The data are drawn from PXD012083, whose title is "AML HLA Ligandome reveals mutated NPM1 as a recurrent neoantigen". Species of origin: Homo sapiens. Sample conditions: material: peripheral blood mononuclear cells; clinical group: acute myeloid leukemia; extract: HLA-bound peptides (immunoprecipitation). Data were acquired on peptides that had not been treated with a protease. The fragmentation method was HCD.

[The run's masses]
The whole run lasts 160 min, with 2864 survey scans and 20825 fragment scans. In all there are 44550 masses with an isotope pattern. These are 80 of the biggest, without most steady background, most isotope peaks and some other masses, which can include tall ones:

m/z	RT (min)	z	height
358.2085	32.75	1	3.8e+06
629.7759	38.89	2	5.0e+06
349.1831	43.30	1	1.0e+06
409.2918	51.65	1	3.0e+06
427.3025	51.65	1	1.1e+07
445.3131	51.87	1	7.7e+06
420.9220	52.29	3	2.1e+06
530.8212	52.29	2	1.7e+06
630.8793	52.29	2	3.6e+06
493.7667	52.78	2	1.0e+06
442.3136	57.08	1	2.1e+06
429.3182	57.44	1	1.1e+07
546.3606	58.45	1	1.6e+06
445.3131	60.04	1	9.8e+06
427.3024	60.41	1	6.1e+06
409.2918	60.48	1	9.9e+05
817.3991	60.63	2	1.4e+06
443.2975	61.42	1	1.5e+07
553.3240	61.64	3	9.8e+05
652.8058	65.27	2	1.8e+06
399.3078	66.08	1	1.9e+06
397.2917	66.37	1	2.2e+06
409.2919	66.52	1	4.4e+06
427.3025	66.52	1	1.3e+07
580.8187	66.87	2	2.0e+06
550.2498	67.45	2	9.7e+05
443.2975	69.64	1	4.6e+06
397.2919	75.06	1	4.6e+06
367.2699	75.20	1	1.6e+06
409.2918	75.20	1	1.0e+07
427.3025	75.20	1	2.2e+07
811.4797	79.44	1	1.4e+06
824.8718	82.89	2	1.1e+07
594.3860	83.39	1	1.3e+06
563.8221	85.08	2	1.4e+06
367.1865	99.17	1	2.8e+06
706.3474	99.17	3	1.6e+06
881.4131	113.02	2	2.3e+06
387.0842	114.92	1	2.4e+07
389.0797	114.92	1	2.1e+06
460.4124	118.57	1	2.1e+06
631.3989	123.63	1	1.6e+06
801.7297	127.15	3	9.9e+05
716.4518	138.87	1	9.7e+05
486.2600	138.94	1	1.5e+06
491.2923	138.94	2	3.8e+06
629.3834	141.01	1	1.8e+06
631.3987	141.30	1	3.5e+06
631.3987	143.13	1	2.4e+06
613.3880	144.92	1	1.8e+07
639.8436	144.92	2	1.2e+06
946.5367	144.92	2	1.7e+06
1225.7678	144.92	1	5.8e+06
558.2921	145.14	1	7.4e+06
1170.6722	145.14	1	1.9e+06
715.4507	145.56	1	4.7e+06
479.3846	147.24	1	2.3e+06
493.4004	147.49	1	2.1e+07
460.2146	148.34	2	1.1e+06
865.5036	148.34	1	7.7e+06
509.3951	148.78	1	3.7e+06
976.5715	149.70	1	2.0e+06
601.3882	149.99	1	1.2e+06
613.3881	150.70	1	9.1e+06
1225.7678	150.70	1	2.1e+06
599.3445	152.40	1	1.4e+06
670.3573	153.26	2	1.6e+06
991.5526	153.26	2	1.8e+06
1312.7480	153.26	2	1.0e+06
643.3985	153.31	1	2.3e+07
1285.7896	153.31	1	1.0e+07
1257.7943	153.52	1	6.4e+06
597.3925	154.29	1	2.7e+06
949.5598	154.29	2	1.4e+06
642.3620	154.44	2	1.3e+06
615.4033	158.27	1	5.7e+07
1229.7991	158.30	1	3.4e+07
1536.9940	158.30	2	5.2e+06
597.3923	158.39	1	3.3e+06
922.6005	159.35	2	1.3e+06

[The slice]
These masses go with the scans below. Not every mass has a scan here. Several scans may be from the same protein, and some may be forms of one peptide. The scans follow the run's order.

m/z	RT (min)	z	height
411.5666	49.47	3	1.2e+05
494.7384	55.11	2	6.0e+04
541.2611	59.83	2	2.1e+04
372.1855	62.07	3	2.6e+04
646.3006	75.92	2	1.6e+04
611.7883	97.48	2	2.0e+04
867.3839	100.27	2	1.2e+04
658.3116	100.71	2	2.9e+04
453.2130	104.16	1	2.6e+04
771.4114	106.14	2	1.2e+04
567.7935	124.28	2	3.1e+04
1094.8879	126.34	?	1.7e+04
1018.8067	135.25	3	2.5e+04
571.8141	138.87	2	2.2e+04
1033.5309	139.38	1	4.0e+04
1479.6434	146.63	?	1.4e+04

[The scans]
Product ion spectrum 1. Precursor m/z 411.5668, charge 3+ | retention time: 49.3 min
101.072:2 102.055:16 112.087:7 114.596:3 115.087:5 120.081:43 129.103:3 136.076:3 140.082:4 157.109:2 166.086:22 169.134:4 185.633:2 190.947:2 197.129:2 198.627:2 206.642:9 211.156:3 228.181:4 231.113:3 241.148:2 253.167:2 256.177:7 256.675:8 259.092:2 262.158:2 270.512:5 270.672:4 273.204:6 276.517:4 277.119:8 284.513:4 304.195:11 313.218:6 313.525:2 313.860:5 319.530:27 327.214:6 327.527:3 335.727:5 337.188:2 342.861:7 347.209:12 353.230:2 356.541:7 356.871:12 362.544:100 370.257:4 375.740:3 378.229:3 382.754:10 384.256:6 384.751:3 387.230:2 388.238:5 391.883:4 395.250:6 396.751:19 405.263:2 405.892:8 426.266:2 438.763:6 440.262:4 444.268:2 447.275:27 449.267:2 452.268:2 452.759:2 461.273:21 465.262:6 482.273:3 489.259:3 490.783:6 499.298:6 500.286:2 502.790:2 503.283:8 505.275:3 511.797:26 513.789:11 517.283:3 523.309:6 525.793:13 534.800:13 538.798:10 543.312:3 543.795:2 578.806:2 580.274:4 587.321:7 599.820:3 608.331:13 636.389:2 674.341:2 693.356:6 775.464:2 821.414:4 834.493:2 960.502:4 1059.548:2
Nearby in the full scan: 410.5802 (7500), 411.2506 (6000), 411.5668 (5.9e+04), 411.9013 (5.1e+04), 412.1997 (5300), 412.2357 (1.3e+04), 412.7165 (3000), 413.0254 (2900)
Proposed sequence: RVRQLREEF - 0.99
Protein: Rho GTPase-activating protein 36 (ARHGAP36, Q6ZRI8) (or a close relative)
Assigned peaks: 101.072 (imm. Q) | 102.055 (imm. E) | 112.087 (imm. R-NH3) | 120.081 (b2-NH3^2) | 166.086 (y1) | 206.642 (b3^2) | 228.181 (a2) | 256.177 (b2) | 262.158 (b4-NH3^2) | 270.672 (b4^2) | 277.119 (y2-H2O) | 327.214 (b5^2) | 395.250 (b3-NH3) | 396.751 (b6-NH3^2) | 405.263 (b6^2) | 405.892 (parent-NH3^3) | 461.273 (b7-NH3^2) | 489.259 (y7^2) | 523.309 (b4-NH3) | 525.793 (b8-NH3^2) | 538.798 (y8^2) | 580.274 (y4) | 636.389 (b5-NH3) | 693.356 (y5) | 821.414 (y6) | 1059.548 (y8-NH3)

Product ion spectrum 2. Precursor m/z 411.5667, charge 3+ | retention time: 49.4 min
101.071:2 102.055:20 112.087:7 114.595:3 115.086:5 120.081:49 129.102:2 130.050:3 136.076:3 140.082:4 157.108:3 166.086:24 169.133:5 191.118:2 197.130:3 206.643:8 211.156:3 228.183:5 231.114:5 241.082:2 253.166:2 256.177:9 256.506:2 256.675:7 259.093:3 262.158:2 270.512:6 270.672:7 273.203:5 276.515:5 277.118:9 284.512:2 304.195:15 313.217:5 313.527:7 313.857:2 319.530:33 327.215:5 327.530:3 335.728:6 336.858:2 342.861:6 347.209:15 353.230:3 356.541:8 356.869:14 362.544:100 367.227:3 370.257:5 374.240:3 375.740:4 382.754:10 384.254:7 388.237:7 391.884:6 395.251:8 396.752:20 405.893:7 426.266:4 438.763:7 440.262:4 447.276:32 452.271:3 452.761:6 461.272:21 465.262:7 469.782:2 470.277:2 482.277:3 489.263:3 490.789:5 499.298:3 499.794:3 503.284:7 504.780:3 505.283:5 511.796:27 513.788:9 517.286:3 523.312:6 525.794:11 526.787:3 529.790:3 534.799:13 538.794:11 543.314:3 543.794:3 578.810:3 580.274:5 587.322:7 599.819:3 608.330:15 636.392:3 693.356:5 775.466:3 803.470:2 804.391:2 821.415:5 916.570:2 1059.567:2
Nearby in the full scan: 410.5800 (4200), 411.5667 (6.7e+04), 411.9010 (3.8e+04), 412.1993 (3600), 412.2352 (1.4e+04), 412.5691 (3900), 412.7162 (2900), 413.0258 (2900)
The same precursor as scan 1 and at about the same time. The peaks in common include that scan's b4^2, b5^2, y1, y4, y5, y6, y7^2 and y8^2.
Proposed sequence: RVRQLREEF - 0.99
Protein: Rho GTPase-activating protein 36 (ARHGAP36, Q6ZRI8) (or a close relative)
Assigned peaks: 101.071 (imm. Q) | 102.055 (imm. E) | 112.087 (imm. R-NH3) | 120.081 (b2-NH3^2) | 166.086 (y1) | 206.643 (b3^2) | 228.183 (a2) | 256.177 (b2) | 262.158 (b4-NH3^2) | 270.672 (b4^2) | 277.118 (y2-H2O) | 327.215 (b5^2) | 395.251 (b3-NH3) | 396.752 (b6-NH3^2) | 405.893 (parent-NH3^3) | 461.272 (b7-NH3^2) | 469.782 (b7^2) | 489.263 (y7^2) | 523.312 (b4-NH3) | 525.794 (b8-NH3^2) | 529.790 (y8-H2O^2) | 538.794 (y8^2) | 580.274 (y4) | 636.392 (b5-NH3) | 693.356 (y5) | 804.391 (y6-NH3) | 821.415 (y6) | 1059.567 (y8-NH3)

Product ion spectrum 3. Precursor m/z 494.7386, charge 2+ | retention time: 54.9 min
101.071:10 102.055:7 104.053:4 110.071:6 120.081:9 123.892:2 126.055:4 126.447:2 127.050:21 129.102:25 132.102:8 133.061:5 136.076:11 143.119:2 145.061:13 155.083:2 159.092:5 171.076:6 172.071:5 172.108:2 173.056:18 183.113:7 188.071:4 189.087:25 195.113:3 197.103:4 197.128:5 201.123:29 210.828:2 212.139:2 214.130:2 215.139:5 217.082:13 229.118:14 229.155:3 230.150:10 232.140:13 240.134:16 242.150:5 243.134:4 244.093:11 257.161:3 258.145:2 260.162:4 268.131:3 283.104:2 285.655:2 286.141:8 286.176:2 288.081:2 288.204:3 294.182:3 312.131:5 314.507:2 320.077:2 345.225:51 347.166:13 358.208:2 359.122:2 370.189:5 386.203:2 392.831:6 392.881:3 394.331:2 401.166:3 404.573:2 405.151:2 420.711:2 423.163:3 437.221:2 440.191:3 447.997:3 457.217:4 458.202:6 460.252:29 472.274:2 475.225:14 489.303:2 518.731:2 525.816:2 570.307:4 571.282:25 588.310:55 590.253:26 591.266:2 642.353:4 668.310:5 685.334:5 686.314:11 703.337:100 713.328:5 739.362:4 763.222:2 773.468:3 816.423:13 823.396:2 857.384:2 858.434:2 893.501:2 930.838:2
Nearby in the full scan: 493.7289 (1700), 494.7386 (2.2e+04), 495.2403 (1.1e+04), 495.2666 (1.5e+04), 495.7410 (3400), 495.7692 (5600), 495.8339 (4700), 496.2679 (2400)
Proposed sequence: GDLDQDGRI - 0.99
Protein: Plastin-2 (LCP1, P13796)
Assigned peaks: 101.071 (imm. Q) | 132.102 (y1) | 145.061 (a2) | 173.056 (b2) | 201.123 (internal DL-CO) | 214.130 (internal GR) | 229.118 (internal DL) | 244.093 (internal DQ) | 258.145 (a3) | 268.131 (b3-H2O) | 285.655 (y5-H2O^2) | 286.141 (b3) | 288.204 (y2) | 345.225 (y3) | 359.122 (internal DQD) | 401.166 (b4) | 457.217 (internal QDGR) | 460.252 (y4) | 571.282 (y5-NH3) | 588.310 (y5) | 685.334 (y6-H2O) | 686.314 (y6-NH3) | 703.337 (y6) | 816.423 (y7)

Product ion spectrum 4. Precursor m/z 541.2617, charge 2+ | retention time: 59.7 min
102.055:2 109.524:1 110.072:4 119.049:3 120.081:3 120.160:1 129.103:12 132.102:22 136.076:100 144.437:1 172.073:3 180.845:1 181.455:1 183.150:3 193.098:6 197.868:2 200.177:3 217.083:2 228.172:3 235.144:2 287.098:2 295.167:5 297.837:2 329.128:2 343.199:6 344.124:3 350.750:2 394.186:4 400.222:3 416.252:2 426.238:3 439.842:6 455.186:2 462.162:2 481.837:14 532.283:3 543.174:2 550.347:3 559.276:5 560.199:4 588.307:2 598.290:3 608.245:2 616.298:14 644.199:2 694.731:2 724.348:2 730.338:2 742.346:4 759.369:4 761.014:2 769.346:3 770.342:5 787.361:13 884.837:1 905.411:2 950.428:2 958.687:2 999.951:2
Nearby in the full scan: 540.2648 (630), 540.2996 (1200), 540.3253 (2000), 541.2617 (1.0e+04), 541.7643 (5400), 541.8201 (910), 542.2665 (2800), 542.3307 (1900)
Proposed sequence: KVDTDGNGYI - 0.99
Protein: Plastin-2 (LCP1, P13796)
Assigned peaks: 132.102 (y1) | 136.076 (imm. Y) | 172.073 (internal GN) | 200.177 (a2) | 217.083 (internal DT) | 228.172 (b2) | 287.098 (internal DGN) | 295.167 (y2) | 343.199 (b3) | 344.124 (internal DGNG) | 394.186 (b8^2) | 426.238 (b4-H2O) | 559.276 (b5) | 598.290 (b6-H2O) | 616.298 (b6) | 730.338 (b7) | 759.369 (a8) | 769.346 (b8-H2O) | 770.342 (b8-NH3) | 787.361 (b8) | 950.428 (b9)

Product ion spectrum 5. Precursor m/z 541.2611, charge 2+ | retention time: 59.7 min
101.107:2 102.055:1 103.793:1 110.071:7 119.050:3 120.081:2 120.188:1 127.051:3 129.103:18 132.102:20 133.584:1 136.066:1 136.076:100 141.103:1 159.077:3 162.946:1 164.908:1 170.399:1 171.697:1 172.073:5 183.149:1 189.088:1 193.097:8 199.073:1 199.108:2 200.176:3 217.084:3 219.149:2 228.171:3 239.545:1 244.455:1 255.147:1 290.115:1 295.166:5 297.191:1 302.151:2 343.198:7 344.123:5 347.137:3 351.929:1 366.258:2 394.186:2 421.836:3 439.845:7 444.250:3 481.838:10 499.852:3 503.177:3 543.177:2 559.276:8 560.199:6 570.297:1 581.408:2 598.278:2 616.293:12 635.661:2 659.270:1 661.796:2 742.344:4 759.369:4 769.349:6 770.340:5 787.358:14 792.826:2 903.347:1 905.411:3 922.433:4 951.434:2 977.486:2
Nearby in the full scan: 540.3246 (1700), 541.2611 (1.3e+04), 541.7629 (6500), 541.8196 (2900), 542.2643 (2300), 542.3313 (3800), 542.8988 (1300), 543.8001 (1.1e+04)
Same precursor as scan 4 and at about the same time. The peaks in common include that scan's b2, b3, b5, b6, b8, b8^2, y1 and y2.
Proposed sequence: KVDTDGNGYI - 0.99
Protein: Plastin-2 (LCP1, P13796)
Assigned peaks: 101.107 (a1) | 132.102 (y1) | 136.076 (imm. Y) | 172.073 (internal GN) | 189.088 (internal DT-CO) | 199.073 (internal DT-H2O) | 200.176 (a2) | 217.084 (internal DT) | 228.171 (b2) | 295.166 (y2) | 343.198 (b3) | 344.123 (internal DGNG) | 394.186 (b8^2) | 444.250 (b4) | 559.276 (b5) | 598.278 (b6-H2O) | 616.293 (b6) | 759.369 (a8) | 769.349 (b8-H2O) | 770.340 (b8-NH3) | 787.358 (b8)

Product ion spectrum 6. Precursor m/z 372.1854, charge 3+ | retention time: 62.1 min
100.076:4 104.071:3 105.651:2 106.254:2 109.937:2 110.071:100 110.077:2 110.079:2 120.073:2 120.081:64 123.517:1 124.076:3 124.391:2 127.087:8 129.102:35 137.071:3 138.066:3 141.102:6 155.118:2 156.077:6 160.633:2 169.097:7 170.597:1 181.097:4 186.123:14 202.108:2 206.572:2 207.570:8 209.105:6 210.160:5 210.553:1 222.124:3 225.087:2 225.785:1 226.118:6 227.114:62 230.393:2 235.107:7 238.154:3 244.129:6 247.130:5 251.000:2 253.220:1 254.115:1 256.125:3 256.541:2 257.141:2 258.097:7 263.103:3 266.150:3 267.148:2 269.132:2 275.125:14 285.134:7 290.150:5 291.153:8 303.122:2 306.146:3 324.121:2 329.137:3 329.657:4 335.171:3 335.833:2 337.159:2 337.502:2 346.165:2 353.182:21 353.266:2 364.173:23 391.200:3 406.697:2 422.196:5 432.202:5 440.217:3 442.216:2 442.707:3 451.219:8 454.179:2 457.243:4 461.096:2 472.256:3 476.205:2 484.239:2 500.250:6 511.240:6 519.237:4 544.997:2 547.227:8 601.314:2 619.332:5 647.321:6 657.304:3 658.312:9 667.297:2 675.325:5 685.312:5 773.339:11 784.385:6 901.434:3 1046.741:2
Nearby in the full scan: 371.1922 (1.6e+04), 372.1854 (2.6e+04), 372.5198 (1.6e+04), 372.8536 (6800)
Proposed sequence: NVKDFFHHA - 0.99
Protein: GPI ethanolamine phosphate transferase 1 (PIGN, O95427)
Assigned peaks: 110.071 (imm. H) | 120.081 (imm. F) | 186.123 (a2) | 209.105 (y2-H2O) | 227.114 (y2) | 235.107 (internal DF-CO) | 244.129 (internal KD) | 247.130 (internal HH-CO) | 256.125 (y4^2) | 257.141 (internal FH-CO) | 263.103 (internal DF) | 275.125 (internal HH) | 285.134 (internal FH) | 329.657 (y5^2) | 346.165 (y3-H2O) | 364.173 (y3) | 391.200 (internal KDF) | 422.196 (internal FHH) | 432.202 (internal FFH) | 440.217 (b4-NH3) | 442.216 (y7-H2O^2) | 442.707 (y7-NH3^2) | 451.219 (y7^2) | 457.243 (b4) | 511.240 (y4) | 547.227 (internal DFFH) | 658.312 (y5) | 773.339 (y6) | 901.434 (y7)

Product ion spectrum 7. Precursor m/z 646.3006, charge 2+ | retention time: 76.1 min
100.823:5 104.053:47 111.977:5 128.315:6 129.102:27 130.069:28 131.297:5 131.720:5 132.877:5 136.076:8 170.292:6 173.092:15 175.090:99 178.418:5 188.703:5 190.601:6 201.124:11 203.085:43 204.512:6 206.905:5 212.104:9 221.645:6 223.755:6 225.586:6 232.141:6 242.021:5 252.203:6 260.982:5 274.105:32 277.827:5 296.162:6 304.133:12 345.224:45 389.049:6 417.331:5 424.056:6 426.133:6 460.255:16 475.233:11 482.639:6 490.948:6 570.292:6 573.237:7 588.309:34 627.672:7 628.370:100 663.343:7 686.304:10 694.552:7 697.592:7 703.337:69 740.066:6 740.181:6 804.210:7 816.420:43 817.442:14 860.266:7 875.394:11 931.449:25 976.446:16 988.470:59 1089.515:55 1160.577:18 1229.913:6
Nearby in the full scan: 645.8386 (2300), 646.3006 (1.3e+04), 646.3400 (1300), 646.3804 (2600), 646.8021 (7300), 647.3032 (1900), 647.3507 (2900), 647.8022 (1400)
Against scan 3, this peptide measures about 303.12 Da heavier. Shared peaks include scan 3's y3, y4, y5, y6 and y7.
Proposed sequence: MATGDLDQDGRI - 0.99
Protein: Plastin-2 (LCP1, P13796)
Assigned peaks: 104.053 (imm. M) | 173.092 (internal AT) | 175.090 (a2) | 203.085 (b2) | 274.105 (internal TGD) | 304.133 (b3) | 345.224 (y3) | 460.255 (y4) | 570.292 (y5-H2O) | 588.309 (y5) | 686.304 (y6-NH3) | 703.337 (y6) | 816.420 (y7) | 931.449 (y8) | 988.470 (y9) | 1089.515 (y10)

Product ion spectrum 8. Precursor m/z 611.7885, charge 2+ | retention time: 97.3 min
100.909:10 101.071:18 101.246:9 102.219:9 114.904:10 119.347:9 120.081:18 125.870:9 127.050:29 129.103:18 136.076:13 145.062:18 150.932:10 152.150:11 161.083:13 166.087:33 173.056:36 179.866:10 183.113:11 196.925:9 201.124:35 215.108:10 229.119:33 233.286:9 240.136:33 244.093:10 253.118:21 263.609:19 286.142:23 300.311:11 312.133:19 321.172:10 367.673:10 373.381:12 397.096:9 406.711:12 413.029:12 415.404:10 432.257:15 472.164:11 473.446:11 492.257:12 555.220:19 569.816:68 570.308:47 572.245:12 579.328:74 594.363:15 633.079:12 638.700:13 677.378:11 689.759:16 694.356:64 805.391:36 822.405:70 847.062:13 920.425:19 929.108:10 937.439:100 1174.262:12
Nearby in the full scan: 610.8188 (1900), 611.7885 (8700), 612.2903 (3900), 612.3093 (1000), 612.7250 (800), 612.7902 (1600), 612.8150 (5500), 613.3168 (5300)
Against scan 3, the neutral mass is about 234.10 Da heavier. Recurring here: scan 3's b2 and b3. Moved by the same mass: scan 3's y3 to 579.328 (y5 here), y4 to 694.356 (y6 here), y5 to 822.405 (y7 here), y6 to 937.439 (y8 here).
Proposed sequence: GDLDQDGRISF - 0.99
Protein: Plastin-2 (LCP1, P13796)
Assigned peaks: 101.071 (imm. Q) | 120.081 (imm. F) | 145.062 (a2) | 166.087 (y1) | 173.056 (b2) | 183.113 (internal IS-H2O) | 201.124 (internal IS) | 229.119 (internal DL) | 244.093 (internal DQ) | 253.118 (y2) | 286.142 (b3) | 579.328 (y5) | 694.356 (y6) | 805.391 (y7-NH3) | 822.405 (y7) | 920.425 (y8-NH3) | 937.439 (y8)

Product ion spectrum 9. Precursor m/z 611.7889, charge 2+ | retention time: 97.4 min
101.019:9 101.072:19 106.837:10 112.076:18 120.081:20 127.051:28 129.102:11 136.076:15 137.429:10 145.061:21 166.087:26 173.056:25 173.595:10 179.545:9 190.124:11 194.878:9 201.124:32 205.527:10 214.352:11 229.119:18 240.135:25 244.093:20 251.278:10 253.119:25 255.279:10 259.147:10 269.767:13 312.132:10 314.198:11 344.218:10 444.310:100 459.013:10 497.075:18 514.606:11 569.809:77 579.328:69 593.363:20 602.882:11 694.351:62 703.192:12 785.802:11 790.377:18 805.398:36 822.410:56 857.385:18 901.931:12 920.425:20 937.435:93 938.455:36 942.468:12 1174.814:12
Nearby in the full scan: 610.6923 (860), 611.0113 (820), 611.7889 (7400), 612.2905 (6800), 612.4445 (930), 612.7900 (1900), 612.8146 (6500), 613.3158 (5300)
The same precursor as scan 8 and at about the same time. Shared peaks include that scan's b2, y1, y2, y5, y6, y7 and y8.
Proposed sequence: GDLDQDGRISF - 0.99
Protein: Plastin-2 (LCP1, P13796)
Assigned peaks: 101.072 (imm. Q) | 120.081 (imm. F) | 145.061 (a2) | 166.087 (y1) | 173.056 (b2) | 201.124 (internal IS) | 229.119 (internal DL) | 244.093 (internal DQ) | 253.119 (y2) | 579.328 (y5) | 694.351 (y6) | 805.398 (y7-NH3) | 822.410 (y7) | 857.385 (b8) | 920.425 (y8-NH3) | 937.435 (y8)

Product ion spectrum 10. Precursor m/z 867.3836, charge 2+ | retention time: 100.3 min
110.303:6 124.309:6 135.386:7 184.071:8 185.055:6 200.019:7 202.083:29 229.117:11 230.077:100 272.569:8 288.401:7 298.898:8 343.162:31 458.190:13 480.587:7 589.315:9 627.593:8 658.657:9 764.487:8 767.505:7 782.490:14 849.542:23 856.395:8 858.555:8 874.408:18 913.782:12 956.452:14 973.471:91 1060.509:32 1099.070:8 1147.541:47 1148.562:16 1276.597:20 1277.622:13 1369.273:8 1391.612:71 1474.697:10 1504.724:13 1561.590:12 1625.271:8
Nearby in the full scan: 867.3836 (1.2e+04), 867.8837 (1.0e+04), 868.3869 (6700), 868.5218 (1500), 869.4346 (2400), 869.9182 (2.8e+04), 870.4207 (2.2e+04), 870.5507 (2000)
Proposed sequence: NDIDESSPGTEWERV - 0.99
Protein: Clathrin light chain A (CLTA, P09496)
Assigned peaks: 202.083 (a2) | 229.117 (internal DI) | 230.077 (b2) | 343.162 (b3) | 458.190 (b4) | 589.315 (y4) | 956.452 (y8-NH3) | 973.471 (y8) | 1060.509 (y9) | 1147.541 (y10) | 1391.612 (y12)

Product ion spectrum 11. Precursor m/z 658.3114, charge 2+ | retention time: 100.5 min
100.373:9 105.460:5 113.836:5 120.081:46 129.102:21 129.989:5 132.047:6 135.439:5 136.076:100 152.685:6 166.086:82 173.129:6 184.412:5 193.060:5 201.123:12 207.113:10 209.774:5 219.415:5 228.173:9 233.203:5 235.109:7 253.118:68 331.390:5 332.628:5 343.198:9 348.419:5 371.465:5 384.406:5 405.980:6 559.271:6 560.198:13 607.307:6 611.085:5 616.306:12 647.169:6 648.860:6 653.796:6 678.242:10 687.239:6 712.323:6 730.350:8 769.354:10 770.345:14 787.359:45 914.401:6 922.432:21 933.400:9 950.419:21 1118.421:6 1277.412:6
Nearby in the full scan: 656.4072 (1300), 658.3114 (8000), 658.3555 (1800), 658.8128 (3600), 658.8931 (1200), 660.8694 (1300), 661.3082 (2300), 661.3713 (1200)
Relative to scan 4, this peptide measures about 234.10 Da heavier. The peaks in common include that scan's b2, b3, b5, b6, b7, b8 and b9.
Proposed sequence: KVDTDGNGYISF - 0.99
Protein: Plastin-2 (LCP1, P13796)
Assigned peaks: 120.081 (imm. F) | 136.076 (imm. Y) | 166.086 (y1) | 173.129 (internal IS-CO) | 201.123 (internal IS) | 228.173 (b2) | 235.109 (y2-H2O) | 253.118 (y2) | 343.198 (b3) | 559.271 (b5) | 616.306 (b6) | 712.323 (b7-H2O) | 730.350 (b7) | 769.354 (b8-H2O) | 770.345 (b8-NH3) | 787.359 (b8) | 922.432 (a9) | 933.400 (b9-NH3) | 950.419 (b9)

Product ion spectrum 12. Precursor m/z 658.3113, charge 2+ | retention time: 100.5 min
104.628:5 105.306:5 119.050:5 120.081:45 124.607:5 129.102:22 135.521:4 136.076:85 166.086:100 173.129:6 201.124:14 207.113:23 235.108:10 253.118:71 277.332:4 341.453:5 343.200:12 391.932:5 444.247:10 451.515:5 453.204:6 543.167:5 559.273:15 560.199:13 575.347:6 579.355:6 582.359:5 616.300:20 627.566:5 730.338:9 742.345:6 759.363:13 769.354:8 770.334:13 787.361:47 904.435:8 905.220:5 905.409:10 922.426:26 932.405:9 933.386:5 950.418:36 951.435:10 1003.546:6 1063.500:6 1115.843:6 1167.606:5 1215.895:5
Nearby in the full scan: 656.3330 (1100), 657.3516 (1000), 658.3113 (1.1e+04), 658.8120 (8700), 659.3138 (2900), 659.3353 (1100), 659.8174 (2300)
The same precursor as scan 11 and at about the same time. Recurring here: that scan's b3, b5, b6, b7, b8, b9, y1 and y2.
Proposed sequence: KVDTDGNGYISF - 0.99
Protein: Plastin-2 (LCP1, P13796)
Assigned peaks: 120.081 (imm. F) | 136.076 (imm. Y) | 166.086 (y1) | 173.129 (internal IS-CO) | 201.124 (internal IS) | 235.108 (y2-H2O) | 253.118 (y2) | 343.200 (b3) | 444.247 (b4) | 559.273 (b5) | 616.300 (b6) | 730.338 (b7) | 759.363 (a8) | 769.354 (b8-H2O) | 770.334 (b8-NH3) | 787.361 (b8) | 922.426 (a9) | 932.405 (b9-H2O) | 933.386 (b9-NH3) | 950.418 (b9) | 1063.500 (b10)

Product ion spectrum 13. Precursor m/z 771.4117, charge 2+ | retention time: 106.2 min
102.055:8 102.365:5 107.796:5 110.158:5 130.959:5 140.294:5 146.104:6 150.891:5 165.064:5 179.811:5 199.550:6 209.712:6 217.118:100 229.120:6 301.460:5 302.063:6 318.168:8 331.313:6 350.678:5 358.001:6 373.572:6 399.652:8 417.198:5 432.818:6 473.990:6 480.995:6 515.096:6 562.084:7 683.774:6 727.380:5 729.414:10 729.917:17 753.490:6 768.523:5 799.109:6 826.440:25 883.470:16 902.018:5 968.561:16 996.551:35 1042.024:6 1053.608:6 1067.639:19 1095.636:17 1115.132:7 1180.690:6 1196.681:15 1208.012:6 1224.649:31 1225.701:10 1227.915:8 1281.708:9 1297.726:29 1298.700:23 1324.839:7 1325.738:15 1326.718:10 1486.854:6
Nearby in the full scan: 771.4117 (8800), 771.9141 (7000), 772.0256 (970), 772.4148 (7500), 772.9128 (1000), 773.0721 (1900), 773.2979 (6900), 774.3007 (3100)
Proposed sequence: ALQERLDGLVETPT - 0.90
Protein: Nucleosome assembly protein 1-like 1 (NAP1L1, P55209)
Assigned peaks: 102.055 (y1-H2O) | 217.118 (y2) | 318.168 (y3) | 727.380 (y13-NH3^2) | 826.440 (b7) | 883.470 (b8) | 968.561 (a9) | 996.551 (b9) | 1095.636 (b10) | 1224.649 (b11)

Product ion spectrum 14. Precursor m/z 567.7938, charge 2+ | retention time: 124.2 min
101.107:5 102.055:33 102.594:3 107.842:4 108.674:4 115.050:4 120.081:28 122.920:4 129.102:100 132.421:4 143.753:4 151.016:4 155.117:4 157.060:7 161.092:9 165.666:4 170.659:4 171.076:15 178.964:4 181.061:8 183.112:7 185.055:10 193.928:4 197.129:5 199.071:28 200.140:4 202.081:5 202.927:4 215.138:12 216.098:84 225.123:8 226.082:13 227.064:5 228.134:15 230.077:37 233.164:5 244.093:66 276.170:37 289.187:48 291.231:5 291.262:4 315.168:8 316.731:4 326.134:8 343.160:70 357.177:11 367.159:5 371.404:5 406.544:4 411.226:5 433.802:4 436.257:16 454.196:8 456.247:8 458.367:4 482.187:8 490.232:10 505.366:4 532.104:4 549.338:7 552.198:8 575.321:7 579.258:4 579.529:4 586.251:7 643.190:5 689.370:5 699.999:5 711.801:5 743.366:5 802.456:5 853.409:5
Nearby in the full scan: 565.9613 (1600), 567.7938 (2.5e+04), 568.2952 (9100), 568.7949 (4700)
Proposed sequence: NELNDLFKAA - 0.99
Protein: Plastin-2 (LCP1, P13796)
Assigned peaks: 101.107 (imm. K) | 102.055 (imm. E) | 120.081 (imm. F) | 161.092 (y2) | 216.098 (a2) | 226.082 (b2-H2O) | 227.064 (b2-NH3) | 244.093 (b2) | 289.187 (y3) | 343.160 (internal LND) | 357.177 (b3) | 436.257 (y4) | 454.196 (b4-NH3) | 456.247 (internal LNDL) | 490.232 (internal NDLF) | 549.338 (y5) | 586.251 (b5)

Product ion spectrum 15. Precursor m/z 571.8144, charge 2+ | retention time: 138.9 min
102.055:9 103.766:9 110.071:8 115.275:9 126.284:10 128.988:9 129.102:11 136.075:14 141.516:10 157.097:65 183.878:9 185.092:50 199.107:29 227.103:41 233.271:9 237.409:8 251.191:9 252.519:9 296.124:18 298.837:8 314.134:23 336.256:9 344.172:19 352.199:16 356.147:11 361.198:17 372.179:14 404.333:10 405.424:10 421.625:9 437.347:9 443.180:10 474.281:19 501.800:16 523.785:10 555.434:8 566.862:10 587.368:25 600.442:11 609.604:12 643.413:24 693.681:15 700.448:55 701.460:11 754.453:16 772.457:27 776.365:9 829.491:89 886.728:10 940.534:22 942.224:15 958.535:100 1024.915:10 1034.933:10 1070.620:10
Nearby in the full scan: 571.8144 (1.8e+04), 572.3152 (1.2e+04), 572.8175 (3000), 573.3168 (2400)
Proposed sequence: SPEELLLRW - 0.99
Protein: Plastin-2 (LCP1, P13796) (or a close relative)
Assigned peaks: 102.055 (imm. E) | 157.097 (a2) | 185.092 (b2) | 199.107 (internal PE-CO) | 227.103 (internal PE) | 296.124 (b3-H2O) | 314.134 (b3) | 344.172 (y2-NH3) | 356.147 (internal PEE) | 361.198 (y2) | 372.179 (internal EEL) | 443.180 (b4) | 474.281 (y3) | 587.368 (y4) | 700.448 (y5) | 829.491 (y6) | 940.534 (y7-H2O) | 958.535 (y7)

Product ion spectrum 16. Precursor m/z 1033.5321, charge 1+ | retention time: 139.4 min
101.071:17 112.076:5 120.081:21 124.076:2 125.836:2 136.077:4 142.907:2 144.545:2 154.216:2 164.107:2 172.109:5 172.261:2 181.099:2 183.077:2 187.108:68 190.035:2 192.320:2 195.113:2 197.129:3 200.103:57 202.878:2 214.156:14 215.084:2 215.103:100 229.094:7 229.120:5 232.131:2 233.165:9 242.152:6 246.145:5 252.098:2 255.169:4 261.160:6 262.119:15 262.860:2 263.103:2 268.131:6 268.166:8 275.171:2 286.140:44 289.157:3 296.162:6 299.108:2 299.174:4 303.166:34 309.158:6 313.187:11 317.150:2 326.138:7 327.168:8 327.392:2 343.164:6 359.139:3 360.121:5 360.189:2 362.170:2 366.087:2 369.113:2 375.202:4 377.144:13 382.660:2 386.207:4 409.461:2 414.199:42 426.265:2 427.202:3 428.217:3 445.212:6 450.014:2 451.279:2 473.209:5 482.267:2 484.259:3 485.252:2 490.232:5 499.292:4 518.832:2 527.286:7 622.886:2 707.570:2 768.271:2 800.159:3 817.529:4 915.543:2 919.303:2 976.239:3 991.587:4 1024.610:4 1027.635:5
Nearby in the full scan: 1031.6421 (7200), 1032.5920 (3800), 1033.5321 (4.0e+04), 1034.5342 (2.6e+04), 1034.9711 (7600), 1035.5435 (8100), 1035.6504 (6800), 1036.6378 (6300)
Proposed sequence: DVAQIFNNI - 0.98
Protein: Calcium-binding protein 39 (CAB39, Q9Y376)
Assigned peaks: 101.071 (imm. Q) | 120.081 (imm. F) | 172.109 (internal AQ-CO) | 187.108 (a2) | 200.103 (internal AQ) | 214.156 (internal QI-CO) | 215.103 (b2) | 229.094 (internal NN) | 233.165 (internal IF-CO) | 242.152 (internal QI) | 246.145 (y2) | 261.160 (internal IF) | 262.119 (internal FN) | 286.140 (b3) | 299.174 (internal VAQ) | 313.187 (internal AQI) | 360.189 (y3) | 375.202 (internal IFN) | 414.199 (b4) | 490.232 (y4-NH3) | 499.292 (a5) | 527.286 (b5)

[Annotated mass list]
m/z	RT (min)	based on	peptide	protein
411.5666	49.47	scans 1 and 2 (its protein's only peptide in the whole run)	RVRQLREEF	ARHGAP36 (or a close relative) (rests on one peptide)
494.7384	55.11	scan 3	GDLDQDGRI	LCP1
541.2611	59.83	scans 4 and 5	KVDTDGNGYI	LCP1
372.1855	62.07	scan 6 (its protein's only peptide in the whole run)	NVKDFFHHA	PIGN (rests on one peptide)
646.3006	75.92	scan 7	MATGDLDQDGRI	LCP1
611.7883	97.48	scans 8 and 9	GDLDQDGRISF	LCP1
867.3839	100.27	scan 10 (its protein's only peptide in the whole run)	NDIDESSPGTEWERV	CLTA (rests on one peptide)
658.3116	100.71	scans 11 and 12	KVDTDGNGYISF	LCP1
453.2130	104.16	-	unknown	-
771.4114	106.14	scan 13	ALQERLDGLVETPT	NAP1L1
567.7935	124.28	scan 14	NELNDLFKAA	LCP1
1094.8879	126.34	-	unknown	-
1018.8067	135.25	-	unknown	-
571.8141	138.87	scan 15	SPEELLLRW	LCP1 (or a close relative)
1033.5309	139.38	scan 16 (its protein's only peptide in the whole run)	DVAQIFNNI	CAB39 (rests on one peptide)
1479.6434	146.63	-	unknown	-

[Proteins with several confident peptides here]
- Scans 3, 4, 5, 7, 8, 9, 11, 12, 14 and 15: 7 peptides of Plastin-2 (LCP1, P13796). These scans cover residues 20-41, 58-71 and 265-273 of its 627 residues. 1 of the peptides could also come from a close relative.